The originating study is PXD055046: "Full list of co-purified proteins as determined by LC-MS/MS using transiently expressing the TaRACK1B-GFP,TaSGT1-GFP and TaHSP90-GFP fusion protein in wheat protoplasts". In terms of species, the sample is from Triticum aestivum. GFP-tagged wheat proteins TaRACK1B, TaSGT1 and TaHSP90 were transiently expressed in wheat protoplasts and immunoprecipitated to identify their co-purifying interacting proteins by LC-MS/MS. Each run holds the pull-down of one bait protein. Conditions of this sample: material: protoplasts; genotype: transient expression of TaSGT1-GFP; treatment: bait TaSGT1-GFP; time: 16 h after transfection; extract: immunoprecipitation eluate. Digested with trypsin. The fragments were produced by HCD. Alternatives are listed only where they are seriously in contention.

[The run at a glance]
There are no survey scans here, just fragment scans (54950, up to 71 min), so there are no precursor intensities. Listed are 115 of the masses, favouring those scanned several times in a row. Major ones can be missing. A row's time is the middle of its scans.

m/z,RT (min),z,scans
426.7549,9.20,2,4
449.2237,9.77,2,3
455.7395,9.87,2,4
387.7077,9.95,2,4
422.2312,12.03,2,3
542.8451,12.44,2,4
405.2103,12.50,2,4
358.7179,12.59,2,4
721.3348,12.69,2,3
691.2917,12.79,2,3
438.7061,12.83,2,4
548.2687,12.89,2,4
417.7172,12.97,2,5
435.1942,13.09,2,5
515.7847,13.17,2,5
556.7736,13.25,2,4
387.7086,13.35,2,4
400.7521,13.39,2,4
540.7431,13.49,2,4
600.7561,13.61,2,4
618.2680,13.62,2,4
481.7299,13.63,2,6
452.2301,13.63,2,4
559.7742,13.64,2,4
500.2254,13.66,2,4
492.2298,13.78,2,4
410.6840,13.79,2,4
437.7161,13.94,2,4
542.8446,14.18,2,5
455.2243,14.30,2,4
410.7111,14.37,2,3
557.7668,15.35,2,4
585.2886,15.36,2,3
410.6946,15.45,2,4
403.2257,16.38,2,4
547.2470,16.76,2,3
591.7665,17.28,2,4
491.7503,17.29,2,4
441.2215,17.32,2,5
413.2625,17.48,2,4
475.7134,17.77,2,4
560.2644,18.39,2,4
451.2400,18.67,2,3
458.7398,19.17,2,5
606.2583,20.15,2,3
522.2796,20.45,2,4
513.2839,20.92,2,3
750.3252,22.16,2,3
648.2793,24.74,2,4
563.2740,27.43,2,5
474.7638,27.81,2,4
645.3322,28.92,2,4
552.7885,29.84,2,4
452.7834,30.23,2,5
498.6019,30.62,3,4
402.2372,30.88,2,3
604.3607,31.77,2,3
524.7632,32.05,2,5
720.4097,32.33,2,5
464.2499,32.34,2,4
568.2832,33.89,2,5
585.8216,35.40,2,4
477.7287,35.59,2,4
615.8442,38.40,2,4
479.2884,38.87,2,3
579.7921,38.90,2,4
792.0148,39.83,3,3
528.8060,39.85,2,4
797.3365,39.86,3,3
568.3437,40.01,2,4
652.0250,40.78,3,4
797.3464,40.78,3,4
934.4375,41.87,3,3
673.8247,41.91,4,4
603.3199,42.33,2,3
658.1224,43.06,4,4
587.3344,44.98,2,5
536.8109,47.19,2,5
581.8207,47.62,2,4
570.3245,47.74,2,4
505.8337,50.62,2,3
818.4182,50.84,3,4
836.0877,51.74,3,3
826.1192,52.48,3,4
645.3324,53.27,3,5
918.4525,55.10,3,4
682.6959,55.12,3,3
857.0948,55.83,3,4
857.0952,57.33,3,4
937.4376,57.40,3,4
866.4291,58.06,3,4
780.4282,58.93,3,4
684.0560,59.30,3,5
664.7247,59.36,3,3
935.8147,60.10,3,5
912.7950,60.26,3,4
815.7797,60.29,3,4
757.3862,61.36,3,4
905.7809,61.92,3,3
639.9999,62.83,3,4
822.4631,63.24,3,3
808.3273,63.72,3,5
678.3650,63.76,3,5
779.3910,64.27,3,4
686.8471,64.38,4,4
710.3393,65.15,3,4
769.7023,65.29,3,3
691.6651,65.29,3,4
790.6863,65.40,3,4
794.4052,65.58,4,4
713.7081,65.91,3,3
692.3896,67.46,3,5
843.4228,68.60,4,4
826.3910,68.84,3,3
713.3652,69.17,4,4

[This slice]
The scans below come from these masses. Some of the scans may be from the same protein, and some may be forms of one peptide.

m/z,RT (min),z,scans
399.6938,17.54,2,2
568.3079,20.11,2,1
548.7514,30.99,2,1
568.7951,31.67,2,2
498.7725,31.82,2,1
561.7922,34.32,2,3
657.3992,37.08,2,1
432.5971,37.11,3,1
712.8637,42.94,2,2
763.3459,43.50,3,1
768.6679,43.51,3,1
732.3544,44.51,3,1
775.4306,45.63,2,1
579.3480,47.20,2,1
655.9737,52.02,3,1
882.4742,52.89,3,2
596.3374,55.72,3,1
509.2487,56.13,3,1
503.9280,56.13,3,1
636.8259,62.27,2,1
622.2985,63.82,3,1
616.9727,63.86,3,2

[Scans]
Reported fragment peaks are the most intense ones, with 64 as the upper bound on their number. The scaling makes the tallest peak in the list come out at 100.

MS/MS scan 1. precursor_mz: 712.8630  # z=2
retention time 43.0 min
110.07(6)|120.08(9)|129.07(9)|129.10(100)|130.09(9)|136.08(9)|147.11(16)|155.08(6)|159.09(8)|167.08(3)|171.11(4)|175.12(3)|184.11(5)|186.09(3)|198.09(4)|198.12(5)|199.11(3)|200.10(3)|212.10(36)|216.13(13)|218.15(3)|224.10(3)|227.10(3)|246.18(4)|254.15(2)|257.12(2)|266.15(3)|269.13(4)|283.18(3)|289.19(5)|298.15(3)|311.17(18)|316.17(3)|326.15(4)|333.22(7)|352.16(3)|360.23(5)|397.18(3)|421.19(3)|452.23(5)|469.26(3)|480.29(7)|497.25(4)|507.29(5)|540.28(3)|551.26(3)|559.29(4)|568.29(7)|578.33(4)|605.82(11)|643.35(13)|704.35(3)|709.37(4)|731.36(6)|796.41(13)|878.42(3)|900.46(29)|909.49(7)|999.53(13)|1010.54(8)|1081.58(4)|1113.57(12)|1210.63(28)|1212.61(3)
Annotation:
147.11	y1 +K
218.15	y2 +A
289.19	y3 +A
360.23	y4 +A
507.29	y5 +F
578.33	y6 +A
709.37	y7 +M
796.41	y8 +S
909.49	y9 +L
1010.54	y10 +T
1081.58	y11 +A
129.07	b2 +AG
200.10	b3 +A
257.12	b4 +G
129.10	y1-H2O
130.09	y1-NH3
326.15	b5-H2O
397.18	b6-H2O
704.35	p-NH3++
186.09	int GAG
120.08	Imm-F
Best match: AGAGSATLSMAFAAAK
Assignment confidence: near certain

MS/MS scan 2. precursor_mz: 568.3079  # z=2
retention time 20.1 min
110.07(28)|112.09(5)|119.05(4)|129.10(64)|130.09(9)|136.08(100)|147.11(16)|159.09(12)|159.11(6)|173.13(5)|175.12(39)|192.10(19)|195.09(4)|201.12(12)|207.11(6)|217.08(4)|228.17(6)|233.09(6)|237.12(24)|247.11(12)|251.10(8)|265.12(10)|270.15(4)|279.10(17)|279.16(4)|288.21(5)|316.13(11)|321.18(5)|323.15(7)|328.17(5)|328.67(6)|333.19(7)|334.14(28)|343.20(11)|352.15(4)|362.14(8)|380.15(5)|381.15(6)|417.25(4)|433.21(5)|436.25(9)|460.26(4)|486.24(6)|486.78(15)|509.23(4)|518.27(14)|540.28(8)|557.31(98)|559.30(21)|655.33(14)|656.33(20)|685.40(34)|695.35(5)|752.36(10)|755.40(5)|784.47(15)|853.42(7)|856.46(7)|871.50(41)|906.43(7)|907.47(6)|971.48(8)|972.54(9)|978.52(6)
Annotation:
175.12	y1 +R
557.31	y5
279.16	y5++
685.40	y6 +K
343.20	y6++
784.47	y7 +V
871.50	y8 +S
436.25	y8++
972.54	y9 +T
486.78	y9++
265.12	b2 +YT
352.15	b3 +S
540.28	y5-NH3
247.11	b2-H2O
334.14	b3-H2O
433.21	b4-H2O
237.12	a2
559.30	p-H2O++
228.17	int VK
112.09	Imm-R-NH3
136.08	Imm-Y
Best match: YTSVKPLGDR
Assignment confidence: near certain

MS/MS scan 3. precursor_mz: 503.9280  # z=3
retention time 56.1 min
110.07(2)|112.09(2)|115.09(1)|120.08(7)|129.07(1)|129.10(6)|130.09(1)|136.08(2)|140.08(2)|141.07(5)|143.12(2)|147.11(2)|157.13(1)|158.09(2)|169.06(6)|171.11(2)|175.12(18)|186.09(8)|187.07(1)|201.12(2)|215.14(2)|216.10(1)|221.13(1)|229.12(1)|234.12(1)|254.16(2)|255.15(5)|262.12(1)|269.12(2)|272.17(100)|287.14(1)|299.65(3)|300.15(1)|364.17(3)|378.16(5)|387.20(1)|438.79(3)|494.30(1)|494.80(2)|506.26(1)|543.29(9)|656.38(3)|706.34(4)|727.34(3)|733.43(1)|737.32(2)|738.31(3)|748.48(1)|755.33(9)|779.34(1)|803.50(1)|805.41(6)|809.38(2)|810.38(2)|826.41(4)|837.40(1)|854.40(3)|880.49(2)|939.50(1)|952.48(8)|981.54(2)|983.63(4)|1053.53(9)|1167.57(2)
Annotation:
175.12	y1 +R
272.17	y2 +P
387.20	y3 +D
543.29	y5 +GV
656.38	y6 +L
186.09	b2 +AN
287.14	b3 +T
755.33	b7
854.40	b8 +V
254.16	y2-H2O
255.15	y2-NH3
169.06	b2-NH3
269.12	b3-H2O
737.32	b7-H2O
738.31	b7-NH3
158.09	a2
727.34	a7
826.41	a8
143.12	int VA-CO
171.11	int VA
216.10	int NT
112.09	Imm-R-NH3
120.08	Imm-F
Best match: ANTFVAEVLGVDPR plus a sodium ion in place of a proton (+21.982 Da), site not determined
Assignment confidence: very likely

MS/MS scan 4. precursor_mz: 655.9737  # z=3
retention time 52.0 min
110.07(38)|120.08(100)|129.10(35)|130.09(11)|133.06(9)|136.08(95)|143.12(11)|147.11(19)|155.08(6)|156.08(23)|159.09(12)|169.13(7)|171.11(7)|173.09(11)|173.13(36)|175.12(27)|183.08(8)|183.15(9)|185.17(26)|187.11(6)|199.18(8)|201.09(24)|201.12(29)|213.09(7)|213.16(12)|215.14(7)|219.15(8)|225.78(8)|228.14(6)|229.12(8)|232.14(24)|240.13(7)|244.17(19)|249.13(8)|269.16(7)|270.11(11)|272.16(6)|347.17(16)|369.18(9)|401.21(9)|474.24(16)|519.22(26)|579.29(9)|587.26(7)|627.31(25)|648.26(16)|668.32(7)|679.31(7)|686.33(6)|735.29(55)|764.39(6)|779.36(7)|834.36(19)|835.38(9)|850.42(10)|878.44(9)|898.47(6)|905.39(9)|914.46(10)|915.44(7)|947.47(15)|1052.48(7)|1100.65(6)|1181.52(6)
Annotation:
175.12	y1 +R
232.14	y2 +G
347.17	y3 +D
519.22	y5 +GD
648.26	y6 +E
735.29	y7 +S
834.36	y8 +V
905.39	y9 +A
1052.48	y10 +F
1181.52	y11 +E
201.12	b2 +SL
272.16	b3 +A
587.26	b6 +EGE
686.33	b7 +V
914.46	b9 +VE
668.32	b7-H2O
173.13	a2
244.17	a3
143.12	int AV-CO
171.11	int AV
173.09	int AE-CO
183.08	int AE-H2O
187.11	int VS
201.09	int AE
229.12	int EV
120.08	Imm-F
Best match: SLAEGEVVEFAVSEGDDGR
Assignment confidence: near certain

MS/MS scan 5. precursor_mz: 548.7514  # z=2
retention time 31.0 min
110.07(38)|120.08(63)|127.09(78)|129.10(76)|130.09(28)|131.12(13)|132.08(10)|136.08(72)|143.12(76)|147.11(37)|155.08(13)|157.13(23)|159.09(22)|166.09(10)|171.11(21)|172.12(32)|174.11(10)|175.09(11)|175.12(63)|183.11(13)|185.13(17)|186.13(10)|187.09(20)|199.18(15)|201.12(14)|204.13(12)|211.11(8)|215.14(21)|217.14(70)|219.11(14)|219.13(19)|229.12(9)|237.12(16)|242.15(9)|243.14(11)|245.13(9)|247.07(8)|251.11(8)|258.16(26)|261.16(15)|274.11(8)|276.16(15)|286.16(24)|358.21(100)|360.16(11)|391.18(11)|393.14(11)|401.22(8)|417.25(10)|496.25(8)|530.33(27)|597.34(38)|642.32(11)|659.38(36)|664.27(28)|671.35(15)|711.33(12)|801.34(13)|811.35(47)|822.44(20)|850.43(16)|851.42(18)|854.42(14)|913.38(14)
Annotation:
147.11	y1 +K
276.16	y2 +E
664.27	y6
811.35	y7 +F
286.16	b2 +VW
129.10	y1-H2O
130.09	y1-NH3
258.16	a2
120.08	Imm-F
159.09	Imm-W
Best match: VWFGSEDEK
Assignment confidence: very likely

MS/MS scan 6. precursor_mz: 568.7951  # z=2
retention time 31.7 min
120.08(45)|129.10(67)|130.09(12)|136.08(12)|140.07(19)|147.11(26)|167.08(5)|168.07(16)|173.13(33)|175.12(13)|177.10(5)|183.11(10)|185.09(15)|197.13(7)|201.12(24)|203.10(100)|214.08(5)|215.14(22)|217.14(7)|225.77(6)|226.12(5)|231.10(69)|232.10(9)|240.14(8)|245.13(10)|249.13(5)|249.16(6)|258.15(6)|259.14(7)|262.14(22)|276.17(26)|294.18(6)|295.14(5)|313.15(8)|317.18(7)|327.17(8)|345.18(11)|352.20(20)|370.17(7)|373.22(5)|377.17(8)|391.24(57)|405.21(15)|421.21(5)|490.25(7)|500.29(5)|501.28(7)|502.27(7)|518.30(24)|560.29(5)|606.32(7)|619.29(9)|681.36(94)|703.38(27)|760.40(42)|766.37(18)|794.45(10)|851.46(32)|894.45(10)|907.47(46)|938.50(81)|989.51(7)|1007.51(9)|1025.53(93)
Annotation: none made
Best match: no reliable match

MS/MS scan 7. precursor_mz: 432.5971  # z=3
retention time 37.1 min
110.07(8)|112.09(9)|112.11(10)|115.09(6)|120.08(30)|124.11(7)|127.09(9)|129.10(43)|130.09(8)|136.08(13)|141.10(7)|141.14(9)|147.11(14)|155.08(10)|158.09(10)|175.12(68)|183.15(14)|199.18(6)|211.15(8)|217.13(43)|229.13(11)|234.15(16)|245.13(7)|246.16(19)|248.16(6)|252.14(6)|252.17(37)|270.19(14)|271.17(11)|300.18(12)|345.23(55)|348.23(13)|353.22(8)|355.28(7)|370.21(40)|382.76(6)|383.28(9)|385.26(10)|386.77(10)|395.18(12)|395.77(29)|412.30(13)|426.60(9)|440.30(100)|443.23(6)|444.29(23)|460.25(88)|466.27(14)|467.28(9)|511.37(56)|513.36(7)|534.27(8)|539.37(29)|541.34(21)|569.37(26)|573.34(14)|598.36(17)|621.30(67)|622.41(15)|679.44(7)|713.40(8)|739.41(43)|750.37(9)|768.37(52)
Annotation:
175.12	y1 +R
246.16	y2 +A
345.23	y3 +V
460.25	y4 +D
573.34	y5 +L
270.19	b2 +RL
383.28	b3 +L
440.30	b4 +G
539.37	b5 +V
622.41	b6 +T[Dehydrated]
158.09	y1-NH3
229.13	y2-NH3
443.23	y4-NH3
739.41	y7-H2O
370.21	y7-H2O++
127.09	b2-NH3++
353.22	b7-H2O++
467.28	b9-H2O++
355.28	a3
412.30	a4
511.37	a5
426.60	p-H2O+++
112.09	Imm-R-NH3
Best match: RLLGVT[Dehydrated]TLDVAR
Assignment confidence: toss-up
Could also be: RLLGVTT[Dehydrated]LDVAR (long shot)

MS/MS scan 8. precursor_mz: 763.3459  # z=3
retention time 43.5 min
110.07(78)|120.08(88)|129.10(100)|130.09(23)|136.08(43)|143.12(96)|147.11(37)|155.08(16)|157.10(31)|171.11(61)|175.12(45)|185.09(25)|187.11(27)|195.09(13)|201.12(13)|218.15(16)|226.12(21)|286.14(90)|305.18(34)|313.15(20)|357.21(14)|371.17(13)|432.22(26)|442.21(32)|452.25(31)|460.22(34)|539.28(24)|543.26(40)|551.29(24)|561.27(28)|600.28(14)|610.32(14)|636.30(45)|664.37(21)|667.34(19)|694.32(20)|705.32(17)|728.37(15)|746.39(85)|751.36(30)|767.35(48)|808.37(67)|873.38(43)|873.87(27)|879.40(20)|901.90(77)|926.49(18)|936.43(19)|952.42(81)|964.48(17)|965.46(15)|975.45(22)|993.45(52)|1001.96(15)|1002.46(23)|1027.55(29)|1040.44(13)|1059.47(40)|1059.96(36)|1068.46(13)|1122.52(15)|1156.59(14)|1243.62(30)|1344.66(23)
Annotation:
175.12	y1 +R
694.32	y8
751.36	y9 +G
808.37	y10 +G
879.40	y11 +A
936.43	y12 +G
993.45	y13 +G
873.38	y20++
901.90	y21++ +G
952.42	y22++ +T
1001.96	y23++ +V
1059.47	y24++ +D
171.11	b2 +AV
286.14	b3 +D
1068.46	b11
975.45	y13-H2O
143.12	a2
155.08	int GP
201.12	int VT
432.22	int FVQG
120.08	Imm-F
1002.46	y23++ M+1
Best match: AVDVTGPDGSFVQGGAGGGGGGFGSR with a sodium ion in place of a proton (+21.982 Da) (unlocalised)
Assignment confidence: very likely

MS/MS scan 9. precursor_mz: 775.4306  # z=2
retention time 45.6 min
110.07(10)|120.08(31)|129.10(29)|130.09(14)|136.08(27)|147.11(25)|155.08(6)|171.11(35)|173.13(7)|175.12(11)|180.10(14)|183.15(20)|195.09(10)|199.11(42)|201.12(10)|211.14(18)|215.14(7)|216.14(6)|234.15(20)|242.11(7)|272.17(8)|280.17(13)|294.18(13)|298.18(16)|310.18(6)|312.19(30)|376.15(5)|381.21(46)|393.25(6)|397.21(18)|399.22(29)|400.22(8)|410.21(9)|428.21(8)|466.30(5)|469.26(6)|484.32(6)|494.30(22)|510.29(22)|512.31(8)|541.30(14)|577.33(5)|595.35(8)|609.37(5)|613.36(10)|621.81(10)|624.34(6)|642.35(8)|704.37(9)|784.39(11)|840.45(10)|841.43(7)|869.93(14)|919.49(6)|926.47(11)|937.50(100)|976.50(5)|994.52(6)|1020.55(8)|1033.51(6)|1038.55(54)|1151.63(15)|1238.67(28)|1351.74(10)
Annotation:
147.11	y1 +K
234.15	y2 +S
397.21	y3 +Y
510.29	y4 +L
609.37	y5 +V
840.45	y8 +GSS
937.50	y9 +P
469.26	y9++
1038.55	y10 +T
1151.63	y11 +I
1238.67	y12 +S
1351.74	y13 +L
199.11	b2 +TP
312.19	b3 +L
399.22	b4 +S
512.31	b5 +I
613.36	b6 +T
129.10	y1-H2O
130.09	y1-NH3
216.14	y2-H2O
919.49	y9-H2O
294.18	b3-H2O
381.21	b4-H2O
494.30	b5-H2O
595.35	b6-H2O
171.11	a2
484.32	a5
155.08	int PG
173.13	int LS-CO
183.15	int PL-CO
201.12	int LS
211.14	int PL
215.14	int IT
242.11	int PGS
280.17	int PLS-H2O
298.18	int PLS
428.21	int PGSSV
541.30	int PGSSVL
136.08	Imm-Y
Best match: TPLSITPGSSVLYSK
Assignment confidence: near certain

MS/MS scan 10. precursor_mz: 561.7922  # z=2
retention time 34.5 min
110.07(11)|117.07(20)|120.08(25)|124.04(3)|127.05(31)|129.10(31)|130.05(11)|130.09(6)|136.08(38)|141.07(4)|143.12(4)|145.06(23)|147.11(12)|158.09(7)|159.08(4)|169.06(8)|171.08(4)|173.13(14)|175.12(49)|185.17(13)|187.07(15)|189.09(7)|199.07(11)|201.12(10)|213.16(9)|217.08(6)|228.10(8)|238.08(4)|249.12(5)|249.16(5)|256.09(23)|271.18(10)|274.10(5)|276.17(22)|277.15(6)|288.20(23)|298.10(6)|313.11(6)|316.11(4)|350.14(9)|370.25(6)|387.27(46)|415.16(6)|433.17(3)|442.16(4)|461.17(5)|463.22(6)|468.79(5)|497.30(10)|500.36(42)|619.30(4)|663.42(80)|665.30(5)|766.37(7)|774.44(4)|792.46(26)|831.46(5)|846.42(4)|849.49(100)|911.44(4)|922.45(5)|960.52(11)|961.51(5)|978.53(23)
Annotation:
175.12	y1 +R
288.20	y2 +L
387.27	y3 +V
500.36	y4 +I
663.42	y5 +Y
792.46	y6 +E
849.49	y7 +G
978.53	y8 +E
145.06	b2 +GS
274.10	b3 +E
158.09	y1-NH3
271.18	y2-NH3
370.25	y3-NH3
960.52	y8-H2O
961.51	y8-NH3
127.05	b2-H2O
256.09	b3-H2O
313.11	b4-H2O
442.16	b5-H2O
117.07	a2
159.08	int EG-CO
169.06	int EG-H2O
185.17	int IV-CO
187.07	int EG
189.09	int SE-CO
199.07	int SE-H2O
213.16	int IV
217.08	int SE
249.16	int YI-CO
277.15	int YI
298.10	int EGE-H2O
316.11	int EGE
350.14	int GEY
463.22	int GEYI
136.08	Imm-Y
Best match: GSEGEYIVLR
Assignment confidence: near certain

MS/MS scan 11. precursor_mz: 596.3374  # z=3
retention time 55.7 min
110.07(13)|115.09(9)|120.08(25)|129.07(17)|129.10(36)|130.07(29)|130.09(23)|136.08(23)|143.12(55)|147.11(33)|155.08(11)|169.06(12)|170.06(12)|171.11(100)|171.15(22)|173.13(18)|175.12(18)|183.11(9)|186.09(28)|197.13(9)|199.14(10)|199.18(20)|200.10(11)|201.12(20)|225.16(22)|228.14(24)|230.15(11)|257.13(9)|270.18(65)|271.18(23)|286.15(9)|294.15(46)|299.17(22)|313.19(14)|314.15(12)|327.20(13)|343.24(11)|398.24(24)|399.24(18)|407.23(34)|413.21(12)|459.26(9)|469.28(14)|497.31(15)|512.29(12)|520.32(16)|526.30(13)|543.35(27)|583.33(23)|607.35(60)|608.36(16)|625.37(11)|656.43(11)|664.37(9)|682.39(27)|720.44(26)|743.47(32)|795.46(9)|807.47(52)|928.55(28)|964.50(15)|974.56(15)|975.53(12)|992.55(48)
Annotation:
147.11	y1 +K
294.15	y2 +M[Oxidation]
407.23	y3 +L
520.32	y4 +L
607.35	y5 +S
720.44	y6 +L
807.47	y7 +S
992.55	y9 +GQ
171.11	b2 +VA
270.18	b3 +V
497.31	b6 +VGA
625.37	b8 +AG
682.39	b9 +G
129.10	y1-H2O
130.09	y1-NH3
230.15	y2-CH4SO
343.24	y3-CH4SO
543.35	y5-CH4SO
656.43	y6-CH4SO
743.47	y7-CH4SO
459.26	y8-H2O++
928.55	y9-CH4SO
975.53	y9-NH3
143.12	a2
129.07	int GA
171.15	int VV-CO
173.13	int SL-CO
183.11	int SL-H2O
186.09	int GQ
199.14	int VV
200.10	int GAA
201.12	int SL
228.14	int VGA
257.13	int GAAG
299.17	int IGQ
327.20	int AVVG
Best match: VAVVGAAGGIGQSLSLLM[Oxidation]K
Assignment confidence: very likely

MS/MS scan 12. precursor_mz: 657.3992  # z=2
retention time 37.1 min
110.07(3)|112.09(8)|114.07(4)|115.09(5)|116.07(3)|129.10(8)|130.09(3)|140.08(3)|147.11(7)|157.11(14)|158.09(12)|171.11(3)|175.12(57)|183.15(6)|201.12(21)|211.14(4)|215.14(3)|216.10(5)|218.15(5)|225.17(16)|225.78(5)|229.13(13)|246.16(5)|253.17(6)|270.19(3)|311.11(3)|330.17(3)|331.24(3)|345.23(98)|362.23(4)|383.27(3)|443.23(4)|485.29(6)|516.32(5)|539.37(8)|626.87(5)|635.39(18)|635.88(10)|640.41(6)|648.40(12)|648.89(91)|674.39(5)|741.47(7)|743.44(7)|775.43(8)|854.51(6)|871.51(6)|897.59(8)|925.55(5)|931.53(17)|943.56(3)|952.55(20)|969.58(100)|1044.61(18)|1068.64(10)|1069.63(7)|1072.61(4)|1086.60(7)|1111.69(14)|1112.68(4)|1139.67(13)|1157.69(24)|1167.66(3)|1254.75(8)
Annotation:
175.12	y1 +R
246.16	y2 +A
345.23	y3 +V
674.39	y6 +TLD
775.43	y7 +T
931.53	y9 +GV
1044.61	y10 +L
1157.69	y11 +L
270.19	b2 +RL
383.27	b3 +L
539.37	b5 +GV
640.41	b6 +T
741.47	b7 +T
969.58	b9 +LD
485.29	b9++
1068.64	b10 +V
1139.67	b11 +A
157.11	y1-H2O
158.09	y1-NH3
229.13	y2-NH3
443.23	y4-NH3
253.17	b2-NH3
362.23	b7-H2O++
952.55	b9-NH3
1111.69	a11
648.40	p-H2O++
648.89	p-NH3++
171.11	int LG
201.12	int VT
215.14	int TL
330.17	int TLD
112.09	Imm-R-NH3
Best match: RLLGVTTLDVAR
Assignment confidence: near certain

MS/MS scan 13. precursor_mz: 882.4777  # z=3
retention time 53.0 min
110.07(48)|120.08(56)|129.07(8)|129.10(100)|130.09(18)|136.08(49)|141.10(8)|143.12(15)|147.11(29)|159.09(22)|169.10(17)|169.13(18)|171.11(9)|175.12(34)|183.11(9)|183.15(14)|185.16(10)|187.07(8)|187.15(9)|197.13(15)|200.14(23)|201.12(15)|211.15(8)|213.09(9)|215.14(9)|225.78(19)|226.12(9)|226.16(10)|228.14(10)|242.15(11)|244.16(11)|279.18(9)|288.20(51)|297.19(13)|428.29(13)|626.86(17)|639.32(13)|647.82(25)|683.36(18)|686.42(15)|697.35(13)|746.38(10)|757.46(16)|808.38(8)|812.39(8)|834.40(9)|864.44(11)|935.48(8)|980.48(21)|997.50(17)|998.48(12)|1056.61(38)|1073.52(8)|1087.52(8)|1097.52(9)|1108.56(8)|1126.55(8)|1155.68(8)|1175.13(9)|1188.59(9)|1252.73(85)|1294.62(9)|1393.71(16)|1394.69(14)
Annotation:
175.12	y1 +R
288.20	y2 +I
686.42	y6
757.46	y7 +A
1056.61	y10 +GEL
1155.68	y11 +V
1252.73	y12 +P
626.86	y12++
1175.13	y23++
226.16	b2 +KP
297.19	b3 +A
980.48	b10
1108.56	b11 +K
1294.62	b13 +GE
647.82	b13++
1393.71	b14 +V
697.35	b14++
279.18	b3-H2O
834.40	b9-NH3
639.32	b13-NH3++
242.15	int LAG
Best match: KPAPAAGEEEKGEVPVGELAGLLDIR
Assignment confidence: very likely

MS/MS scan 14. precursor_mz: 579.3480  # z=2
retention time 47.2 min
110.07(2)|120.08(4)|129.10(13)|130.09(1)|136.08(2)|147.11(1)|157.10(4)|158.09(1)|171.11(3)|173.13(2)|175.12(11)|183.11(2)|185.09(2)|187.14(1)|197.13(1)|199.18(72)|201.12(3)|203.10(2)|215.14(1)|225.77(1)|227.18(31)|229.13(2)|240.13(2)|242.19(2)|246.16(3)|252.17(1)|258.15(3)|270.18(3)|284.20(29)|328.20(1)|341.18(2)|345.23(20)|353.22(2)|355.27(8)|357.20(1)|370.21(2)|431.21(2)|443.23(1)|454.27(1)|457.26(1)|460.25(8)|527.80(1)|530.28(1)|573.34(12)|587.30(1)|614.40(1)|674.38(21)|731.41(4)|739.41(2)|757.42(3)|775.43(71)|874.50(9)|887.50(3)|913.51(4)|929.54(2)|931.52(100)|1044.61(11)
Against scan 12, this peptide measures about 156.10 Da lighter. Recurring here: that scan's y1, y2, y3, y6, y7, y9 and y10. Shifted by that mass: scan 12's b3 to 227.18 (b2 here).
Annotation:
175.12	y1 +R
246.16	y2 +A
345.23	y3 +V
460.25	y4 +D
573.34	y5 +L
674.38	y6 +T
775.43	y7 +T
874.50	y8 +V
931.52	y9 +G
1044.61	y10 +L
227.18	b2 +LL
284.20	b3 +G
158.09	y1-NH3
229.13	y2-NH3
328.20	y3-NH3
443.23	y4-NH3
757.42	y7-H2O
913.51	y9-H2O
457.26	y9-H2O++
199.18	a2
129.10	int GV-CO
157.10	int GV
171.11	int LG
173.13	int VT-CO
183.11	int VT-H2O
185.09	int TT-H2O
187.14	int TL-CO
197.13	int TL-H2O
201.12	int VT
203.10	int TT
215.14	int TL
240.13	int GVT-H2O
258.15	int GVT
270.18	int LGV
431.21	int TTLD
Best match: LLGVTTLDVAR
Assignment confidence: near certain

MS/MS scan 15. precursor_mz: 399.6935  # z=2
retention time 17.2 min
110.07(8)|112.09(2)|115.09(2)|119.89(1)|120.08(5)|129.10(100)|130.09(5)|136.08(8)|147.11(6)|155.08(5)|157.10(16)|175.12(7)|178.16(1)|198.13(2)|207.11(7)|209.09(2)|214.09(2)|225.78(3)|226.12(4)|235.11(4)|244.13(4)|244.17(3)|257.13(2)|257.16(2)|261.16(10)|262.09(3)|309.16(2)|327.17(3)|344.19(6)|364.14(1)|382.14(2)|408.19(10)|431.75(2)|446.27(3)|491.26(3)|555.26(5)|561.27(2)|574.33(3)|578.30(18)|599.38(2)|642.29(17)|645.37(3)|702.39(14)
Annotation:
147.11	y1 +K
261.16	y2 +N
408.19	y3 +M[Oxidation]
555.26	y4 +F
642.29	y5 +S
157.10	b2 +GV
244.13	b3 +S
130.09	y1-NH3
344.19	y3-CH4SO
491.26	y4-CH4SO
578.30	y5-CH4SO
226.12	b3-H2O
129.10	a2
207.11	int SF-CO
235.11	int SF
262.09	int M[Oxidation]N
382.14	int SFM[Oxidation]
120.08	Imm-F
Best match: GVSFM[Oxidation]NK
Assignment confidence: near certain

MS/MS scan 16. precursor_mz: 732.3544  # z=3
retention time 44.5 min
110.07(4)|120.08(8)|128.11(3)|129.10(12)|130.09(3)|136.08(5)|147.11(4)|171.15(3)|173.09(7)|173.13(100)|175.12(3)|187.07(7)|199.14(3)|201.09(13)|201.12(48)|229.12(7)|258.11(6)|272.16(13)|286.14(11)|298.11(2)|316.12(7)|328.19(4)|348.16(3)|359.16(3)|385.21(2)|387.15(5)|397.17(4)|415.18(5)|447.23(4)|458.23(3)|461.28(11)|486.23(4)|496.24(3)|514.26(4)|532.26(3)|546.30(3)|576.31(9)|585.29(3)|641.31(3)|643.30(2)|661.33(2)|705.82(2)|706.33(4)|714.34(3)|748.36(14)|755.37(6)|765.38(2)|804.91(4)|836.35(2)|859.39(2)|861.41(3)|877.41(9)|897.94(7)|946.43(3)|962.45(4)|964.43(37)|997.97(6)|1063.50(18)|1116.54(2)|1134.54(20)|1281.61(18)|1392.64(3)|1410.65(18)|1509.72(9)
Compared with scan 4, this peptide measures about 229.14 Da heavier. The peaks in common include scan 4's b2 and b3. Moved by the same mass: scan 4's y2 to 461.28 (y4 here), y3 to 576.31 (y5 here), y5 to 748.36 (y7 here), y6 to 877.41 (y8 here), y7 to 964.43 (y9 here).
Annotation:
147.11	y1 +K
461.28	y4 +GRT
576.31	y5 +D
748.36	y7 +GD
877.41	y8 +E
964.43	y9 +S
1063.50	y10 +V
532.26	y10++
1134.54	y11 +A
1281.61	y12 +F
641.31	y12++
1410.65	y13 +E
705.82	y13++
1509.72	y14 +V
755.37	y14++
804.91	y15++ +V
897.94	y17++ +GE
962.45	y18++ +E
997.97	y19++ +A
201.12	b2 +SL
272.16	b3 +A
458.23	b5 +EG
129.10	y1-H2O
130.09	y1-NH3
859.39	y8-H2O
946.43	y9-H2O
1116.54	y11-H2O
1392.64	y13-H2O
173.13	a2
171.15	int VV-CO
173.09	int AE-CO
187.07	int EG
199.14	int VV
201.09	int AE
229.12	int EV
258.11	int AEG
286.14	int GEV
298.11	int EGE-H2O
316.12	int EGE
328.19	int EVV
348.16	int EFA
385.21	int GEVV
415.18	int EGEV
447.23	int VEFA
120.08	Imm-F
706.33	y13++ M+1
Best match: SLAEGEVVEFAVSEGDDGRTK
Assignment confidence: near certain

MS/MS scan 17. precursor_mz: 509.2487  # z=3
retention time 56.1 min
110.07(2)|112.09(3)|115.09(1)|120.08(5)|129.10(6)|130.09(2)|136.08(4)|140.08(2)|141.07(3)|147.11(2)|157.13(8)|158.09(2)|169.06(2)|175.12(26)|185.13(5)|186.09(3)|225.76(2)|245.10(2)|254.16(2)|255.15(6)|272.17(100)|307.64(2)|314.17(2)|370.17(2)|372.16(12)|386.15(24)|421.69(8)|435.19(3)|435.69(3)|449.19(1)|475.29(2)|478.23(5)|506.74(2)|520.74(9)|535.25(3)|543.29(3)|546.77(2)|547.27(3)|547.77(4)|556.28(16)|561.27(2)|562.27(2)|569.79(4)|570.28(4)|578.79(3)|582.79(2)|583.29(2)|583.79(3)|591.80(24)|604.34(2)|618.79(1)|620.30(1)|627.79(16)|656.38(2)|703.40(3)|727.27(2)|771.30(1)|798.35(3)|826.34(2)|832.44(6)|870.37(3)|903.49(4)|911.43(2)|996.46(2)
Compared with scan 3, the neutral mass is about 15.96 Da heavier. Shared peaks include that scan's b2, y1, y2, y5 and y6. Moved by the same mass: scan 3's b7 to 771.30, b8 to 870.37.
Annotation:
175.12	y1 +R
272.17	y2 +P
543.29	y5 +GVD
656.38	y6 +L
546.77	y10++
186.09	b2 +AN
771.30	b7
870.37	b8 +V
254.16	y2-H2O
255.15	y2-NH3
370.17	y3-NH3
169.06	b2-NH3
158.09	a2
112.09	Imm-R-NH3
120.08	Imm-F
Best match: ANTFVAEVLGVDPR, carrying a calcium ion in place of two protons (+37.947 Da) at an undetermined site
Assignment confidence: very likely

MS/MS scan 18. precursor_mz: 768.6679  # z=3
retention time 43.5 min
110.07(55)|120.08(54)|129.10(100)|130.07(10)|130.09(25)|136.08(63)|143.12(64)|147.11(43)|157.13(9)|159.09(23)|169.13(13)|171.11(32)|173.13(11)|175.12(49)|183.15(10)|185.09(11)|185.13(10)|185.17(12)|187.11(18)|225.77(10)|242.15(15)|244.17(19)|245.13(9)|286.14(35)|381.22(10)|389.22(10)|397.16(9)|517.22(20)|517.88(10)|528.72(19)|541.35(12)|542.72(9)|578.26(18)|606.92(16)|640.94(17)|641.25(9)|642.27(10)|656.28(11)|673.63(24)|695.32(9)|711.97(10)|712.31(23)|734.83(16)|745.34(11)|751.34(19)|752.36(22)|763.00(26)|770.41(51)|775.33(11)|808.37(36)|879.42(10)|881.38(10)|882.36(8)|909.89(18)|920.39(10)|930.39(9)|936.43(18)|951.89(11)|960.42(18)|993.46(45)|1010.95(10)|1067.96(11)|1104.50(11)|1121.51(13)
Annotation:
175.12	y1 +R
751.34	y9
808.37	y10 +G
879.42	y11 +A
936.43	y12 +G
993.46	y13 +G
1121.51	y14 +Q
881.38	y20++
909.89	y21++ +G
960.42	y22++ +T
673.63	y23+++ +V
171.11	b2 +AV
286.14	b3 +D
245.13	y2-NH3
1104.50	y14-NH3
951.89	y22-NH3++
143.12	a2
763.00	p-NH3+++
120.08	Imm-F
Best match: AVDVTGPDGSFVQGGAGGGGGGFGSR with a calcium ion in place of two protons (+37.947 Da); the site is not settled
Assignment confidence: toss-up

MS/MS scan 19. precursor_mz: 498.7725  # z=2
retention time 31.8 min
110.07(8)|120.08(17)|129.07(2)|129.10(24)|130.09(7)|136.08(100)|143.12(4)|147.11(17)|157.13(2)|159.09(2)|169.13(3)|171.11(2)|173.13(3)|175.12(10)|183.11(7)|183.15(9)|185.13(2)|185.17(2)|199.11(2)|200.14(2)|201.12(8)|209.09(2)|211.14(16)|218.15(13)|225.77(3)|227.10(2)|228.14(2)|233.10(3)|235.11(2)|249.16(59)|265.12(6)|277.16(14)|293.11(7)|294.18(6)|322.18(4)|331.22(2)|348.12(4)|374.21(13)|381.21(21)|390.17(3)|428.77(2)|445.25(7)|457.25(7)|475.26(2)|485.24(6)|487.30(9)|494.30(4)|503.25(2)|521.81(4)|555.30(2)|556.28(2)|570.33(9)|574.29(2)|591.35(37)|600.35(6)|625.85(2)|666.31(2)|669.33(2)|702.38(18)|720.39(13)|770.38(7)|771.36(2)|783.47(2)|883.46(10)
Annotation:
147.11	y1 +K
218.15	y2 +A
381.21	y3 +Y
494.30	y4 +L
591.35	y5 +P
720.39	y6 +E
883.46	y7 +Y
277.16	b2 +LY
503.25	b4 +EP
129.10	y1-H2O
130.09	y1-NH3
200.14	y2-H2O
201.12	y2-NH3
702.38	y6-H2O
485.24	b4-H2O
249.16	a2
475.26	a4
183.15	int PL-CO
199.11	int EP-CO
209.09	int EP-H2O
211.14	int PL
227.10	int EP
235.11	int YA
265.12	int YE-CO
293.11	int YE
374.21	int PLY
390.17	int YEP
445.25	int PLYA
136.08	Imm-Y
Best match: LYEPLYAK
Assignment confidence: near certain

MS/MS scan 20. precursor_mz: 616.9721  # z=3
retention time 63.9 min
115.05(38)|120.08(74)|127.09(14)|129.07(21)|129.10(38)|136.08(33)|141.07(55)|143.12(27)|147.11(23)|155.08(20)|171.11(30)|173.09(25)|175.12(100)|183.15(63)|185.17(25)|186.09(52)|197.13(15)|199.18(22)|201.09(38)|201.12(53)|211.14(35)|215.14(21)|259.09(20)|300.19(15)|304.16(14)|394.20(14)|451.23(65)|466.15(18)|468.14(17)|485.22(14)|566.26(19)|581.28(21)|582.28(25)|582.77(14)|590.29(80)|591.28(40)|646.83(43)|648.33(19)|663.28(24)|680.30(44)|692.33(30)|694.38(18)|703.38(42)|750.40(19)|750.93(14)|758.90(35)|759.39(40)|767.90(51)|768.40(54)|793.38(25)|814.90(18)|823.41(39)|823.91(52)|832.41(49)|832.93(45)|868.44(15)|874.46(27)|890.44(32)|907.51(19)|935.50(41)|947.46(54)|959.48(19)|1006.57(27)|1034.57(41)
Annotation:
175.12	y1 +R
304.16	y2 +E
451.23	y3 +F
566.26	y4 +D
680.30	y5 +N
793.38	y6 +L
890.44	y7 +P
947.46	y8 +G
767.90	y13++
832.41	y14++ +E
115.05	b2 +GG
186.09	b3 +A
466.15	b5 +EE[Cation:Na]
692.33	b7 +IL
959.48	b10 +PLG
663.28	y5-NH3
758.90	y13-H2O++
759.39	y13-NH3++
823.41	y14-H2O++
823.91	y14-NH3++
127.09	int GP-CO
129.07	int GA
143.12	int LG-CO
155.08	int GP
171.11	int LG
173.09	int AE-CO
183.15	int LP-CO
201.09	int AE
211.14	int LP
120.08	Imm-F
768.40	y13++ M+1
Best match: GGAEEILPLGPLNDFER with a sodium ion in place of a proton (+21.982 Da); the site is not settled
Assignment confidence: very likely

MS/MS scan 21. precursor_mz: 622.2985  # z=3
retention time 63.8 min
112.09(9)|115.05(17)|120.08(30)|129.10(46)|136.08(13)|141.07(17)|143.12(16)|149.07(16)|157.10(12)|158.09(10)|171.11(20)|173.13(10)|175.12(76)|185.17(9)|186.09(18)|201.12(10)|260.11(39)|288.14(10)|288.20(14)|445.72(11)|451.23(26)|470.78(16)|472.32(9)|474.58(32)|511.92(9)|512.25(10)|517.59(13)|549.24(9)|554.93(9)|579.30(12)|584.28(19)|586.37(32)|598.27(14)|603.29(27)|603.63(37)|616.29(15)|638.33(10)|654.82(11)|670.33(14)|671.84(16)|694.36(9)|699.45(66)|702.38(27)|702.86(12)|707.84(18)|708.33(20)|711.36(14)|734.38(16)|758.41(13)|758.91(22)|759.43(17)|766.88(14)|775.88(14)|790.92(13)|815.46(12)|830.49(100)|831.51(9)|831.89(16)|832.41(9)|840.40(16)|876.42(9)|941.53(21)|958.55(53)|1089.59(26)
Annotation: none made
Best match: unidentified

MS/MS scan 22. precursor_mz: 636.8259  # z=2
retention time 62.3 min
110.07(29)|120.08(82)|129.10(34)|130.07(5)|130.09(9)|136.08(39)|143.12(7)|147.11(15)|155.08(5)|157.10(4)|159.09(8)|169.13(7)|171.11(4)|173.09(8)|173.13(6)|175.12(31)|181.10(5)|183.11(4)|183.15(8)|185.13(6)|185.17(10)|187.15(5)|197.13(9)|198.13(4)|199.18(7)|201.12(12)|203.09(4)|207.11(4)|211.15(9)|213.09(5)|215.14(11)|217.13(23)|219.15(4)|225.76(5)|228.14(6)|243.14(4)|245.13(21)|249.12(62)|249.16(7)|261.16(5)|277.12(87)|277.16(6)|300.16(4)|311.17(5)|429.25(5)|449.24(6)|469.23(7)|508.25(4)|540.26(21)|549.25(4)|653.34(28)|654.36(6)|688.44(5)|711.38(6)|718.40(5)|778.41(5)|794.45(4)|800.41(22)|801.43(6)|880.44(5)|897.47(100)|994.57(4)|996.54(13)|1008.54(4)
Annotation:
175.12	y1 +R
469.23	y3 +MY
540.26	y4 +A
653.34	y5 +I
800.41	y6 +F
897.47	y7 +P
449.24	y7++
996.54	y8 +V
277.12	b2 +FE
880.44	y7-NH3
249.12	a2
169.13	int VP-CO
185.13	int IA
197.13	int VP
203.09	int AM
217.13	int PF-CO
245.13	int PF
261.16	int FI
429.25	int PFIA
120.08	Imm-F
136.08	Imm-Y
Best match: FEVPFIAMYR
Assignment confidence: near certain

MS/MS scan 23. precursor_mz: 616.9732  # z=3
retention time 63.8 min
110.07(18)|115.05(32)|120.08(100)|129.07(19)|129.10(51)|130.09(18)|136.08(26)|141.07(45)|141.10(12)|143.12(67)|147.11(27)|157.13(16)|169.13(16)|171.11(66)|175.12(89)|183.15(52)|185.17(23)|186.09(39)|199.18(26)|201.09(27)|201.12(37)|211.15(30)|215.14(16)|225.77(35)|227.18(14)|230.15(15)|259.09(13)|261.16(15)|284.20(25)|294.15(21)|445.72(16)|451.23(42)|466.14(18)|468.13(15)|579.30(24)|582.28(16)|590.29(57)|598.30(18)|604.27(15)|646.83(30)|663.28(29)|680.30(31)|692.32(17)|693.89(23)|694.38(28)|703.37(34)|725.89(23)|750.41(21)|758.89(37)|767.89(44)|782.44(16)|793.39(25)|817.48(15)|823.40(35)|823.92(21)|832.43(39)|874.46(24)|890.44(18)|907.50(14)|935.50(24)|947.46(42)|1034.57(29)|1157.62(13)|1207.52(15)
Same neutral mass and time as scan 20, whose b7, y3, y5, y6, y7, y8, y13++ and y14++ recur. So it is probably the same peptide, although on its own this scan gives no match.
Annotation: none made
Best match: no confident match

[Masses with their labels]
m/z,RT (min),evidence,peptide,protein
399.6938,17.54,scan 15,GVSFM[Oxidation]NK,Malate dehydrogenase (A0A9R1L239)
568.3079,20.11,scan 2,YTSVKPLGDR,"20 kDa chaperonin, chloroplastic (A0A3B6KG21)"
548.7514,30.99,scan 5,VWFGSEDEK,tRNA-binding domain-containing protein (A0A3B6AYN6)
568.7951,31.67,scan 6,not assigned,-
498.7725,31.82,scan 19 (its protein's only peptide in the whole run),LYEPLYAK,Nucleosome assembly protein (A0A3B6R922) (rests on one peptide)
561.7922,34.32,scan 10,GSEGEYIVLR,"20 kDa chaperonin, chloroplastic (A0A3B6KG21)"
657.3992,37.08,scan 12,RLLGVTTLDVAR,Malate dehydrogenase (A0A9R1L239)
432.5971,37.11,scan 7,RLLGVT[Dehydrated]TLDVAR (site uncertain),Malate dehydrogenase (A0A9R1L239)
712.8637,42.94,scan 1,AGAGSATLSMAFAAAK,Malate dehydrogenase (A0A9R1L239)
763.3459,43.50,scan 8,"AVDVTGPDGSFVQGGAGGGGGGFGSR, carrying a sodium ion in place of a proton (+21.982 Da) at an undetermined site",Uncharacterized protein (A0A3B6QC70)
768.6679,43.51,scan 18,"AVDVTGPDGSFVQGGAGGGGGGFGSR, carrying a calcium ion in place of two protons (+37.947 Da) at an undetermined site (only a guess)","Uncharacterized protein (A0A3B6QC70), if the peptide is right"
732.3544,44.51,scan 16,SLAEGEVVEFAVSEGDDGRTK,Uncharacterized protein (A0A3B6QC70)
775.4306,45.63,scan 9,TPLSITPGSSVLYSK,"20 kDa chaperonin, chloroplastic (A0A3B6KG21)"
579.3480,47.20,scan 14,LLGVTTLDVAR,Malate dehydrogenase (A0A9R1L239)
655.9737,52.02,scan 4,SLAEGEVVEFAVSEGDDGR,Uncharacterized protein (A0A3B6QC70)
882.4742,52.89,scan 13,KPAPAAGEEEKGEVPVGELAGLLDIR,tRNA-binding domain-containing protein (A0A3B6AYN6)
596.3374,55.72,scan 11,VAVVGAAGGIGQSLSLLM[Oxidation]K,Malate dehydrogenase (A0A9R1L239)
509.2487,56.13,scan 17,"ANTFVAEVLGVDPR plus a calcium ion in place of two protons (+37.947 Da), site not determined",Malate dehydrogenase (A0A9R1L239)
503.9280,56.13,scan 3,ANTFVAEVLGVDPR with a sodium ion in place of a proton (+21.982 Da); the site is not settled,Malate dehydrogenase (A0A9R1L239)
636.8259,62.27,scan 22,FEVPFIAMYR,Transcription elongation factor spt6 (A0A9R1IXD9)
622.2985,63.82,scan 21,not assigned,-
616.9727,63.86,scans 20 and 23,GGAEEILPLGPLNDFER with a sodium ion in place of a proton (+21.982 Da); the site is not settled,Malate dehydrogenase (A0A9R1L239)

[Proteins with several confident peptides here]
- Scans 1, 3, 7, 11, 12, 14, 15, 17 and 20: 7 peptides of Malate dehydrogenase (CFC21_079706, A0A9R1L239). These scans cover residues 48-66, 186-211, 263-278, 318-334 and 351-357 of its 357 residues.
- Scans 2, 9 and 10: 3 peptides of 20 kDa chaperonin, chloroplastic (A0A3B6KG21). These scans cover residues 42-51, 235-249 and 257-266 of its 276 residues.
- Scans 4, 8 and 16: 3 peptides of Uncharacterized protein (A0A3B6QC70). These scans cover residues 46-92 of its 222 residues. Scan 18 may belong here too.
- Scans 5 and 13: 2 peptides of tRNA-binding domain-containing protein (LOC123188946, A0A3B6AYN6). These scans cover residues 82-107 and 202-210 of its 268 residues.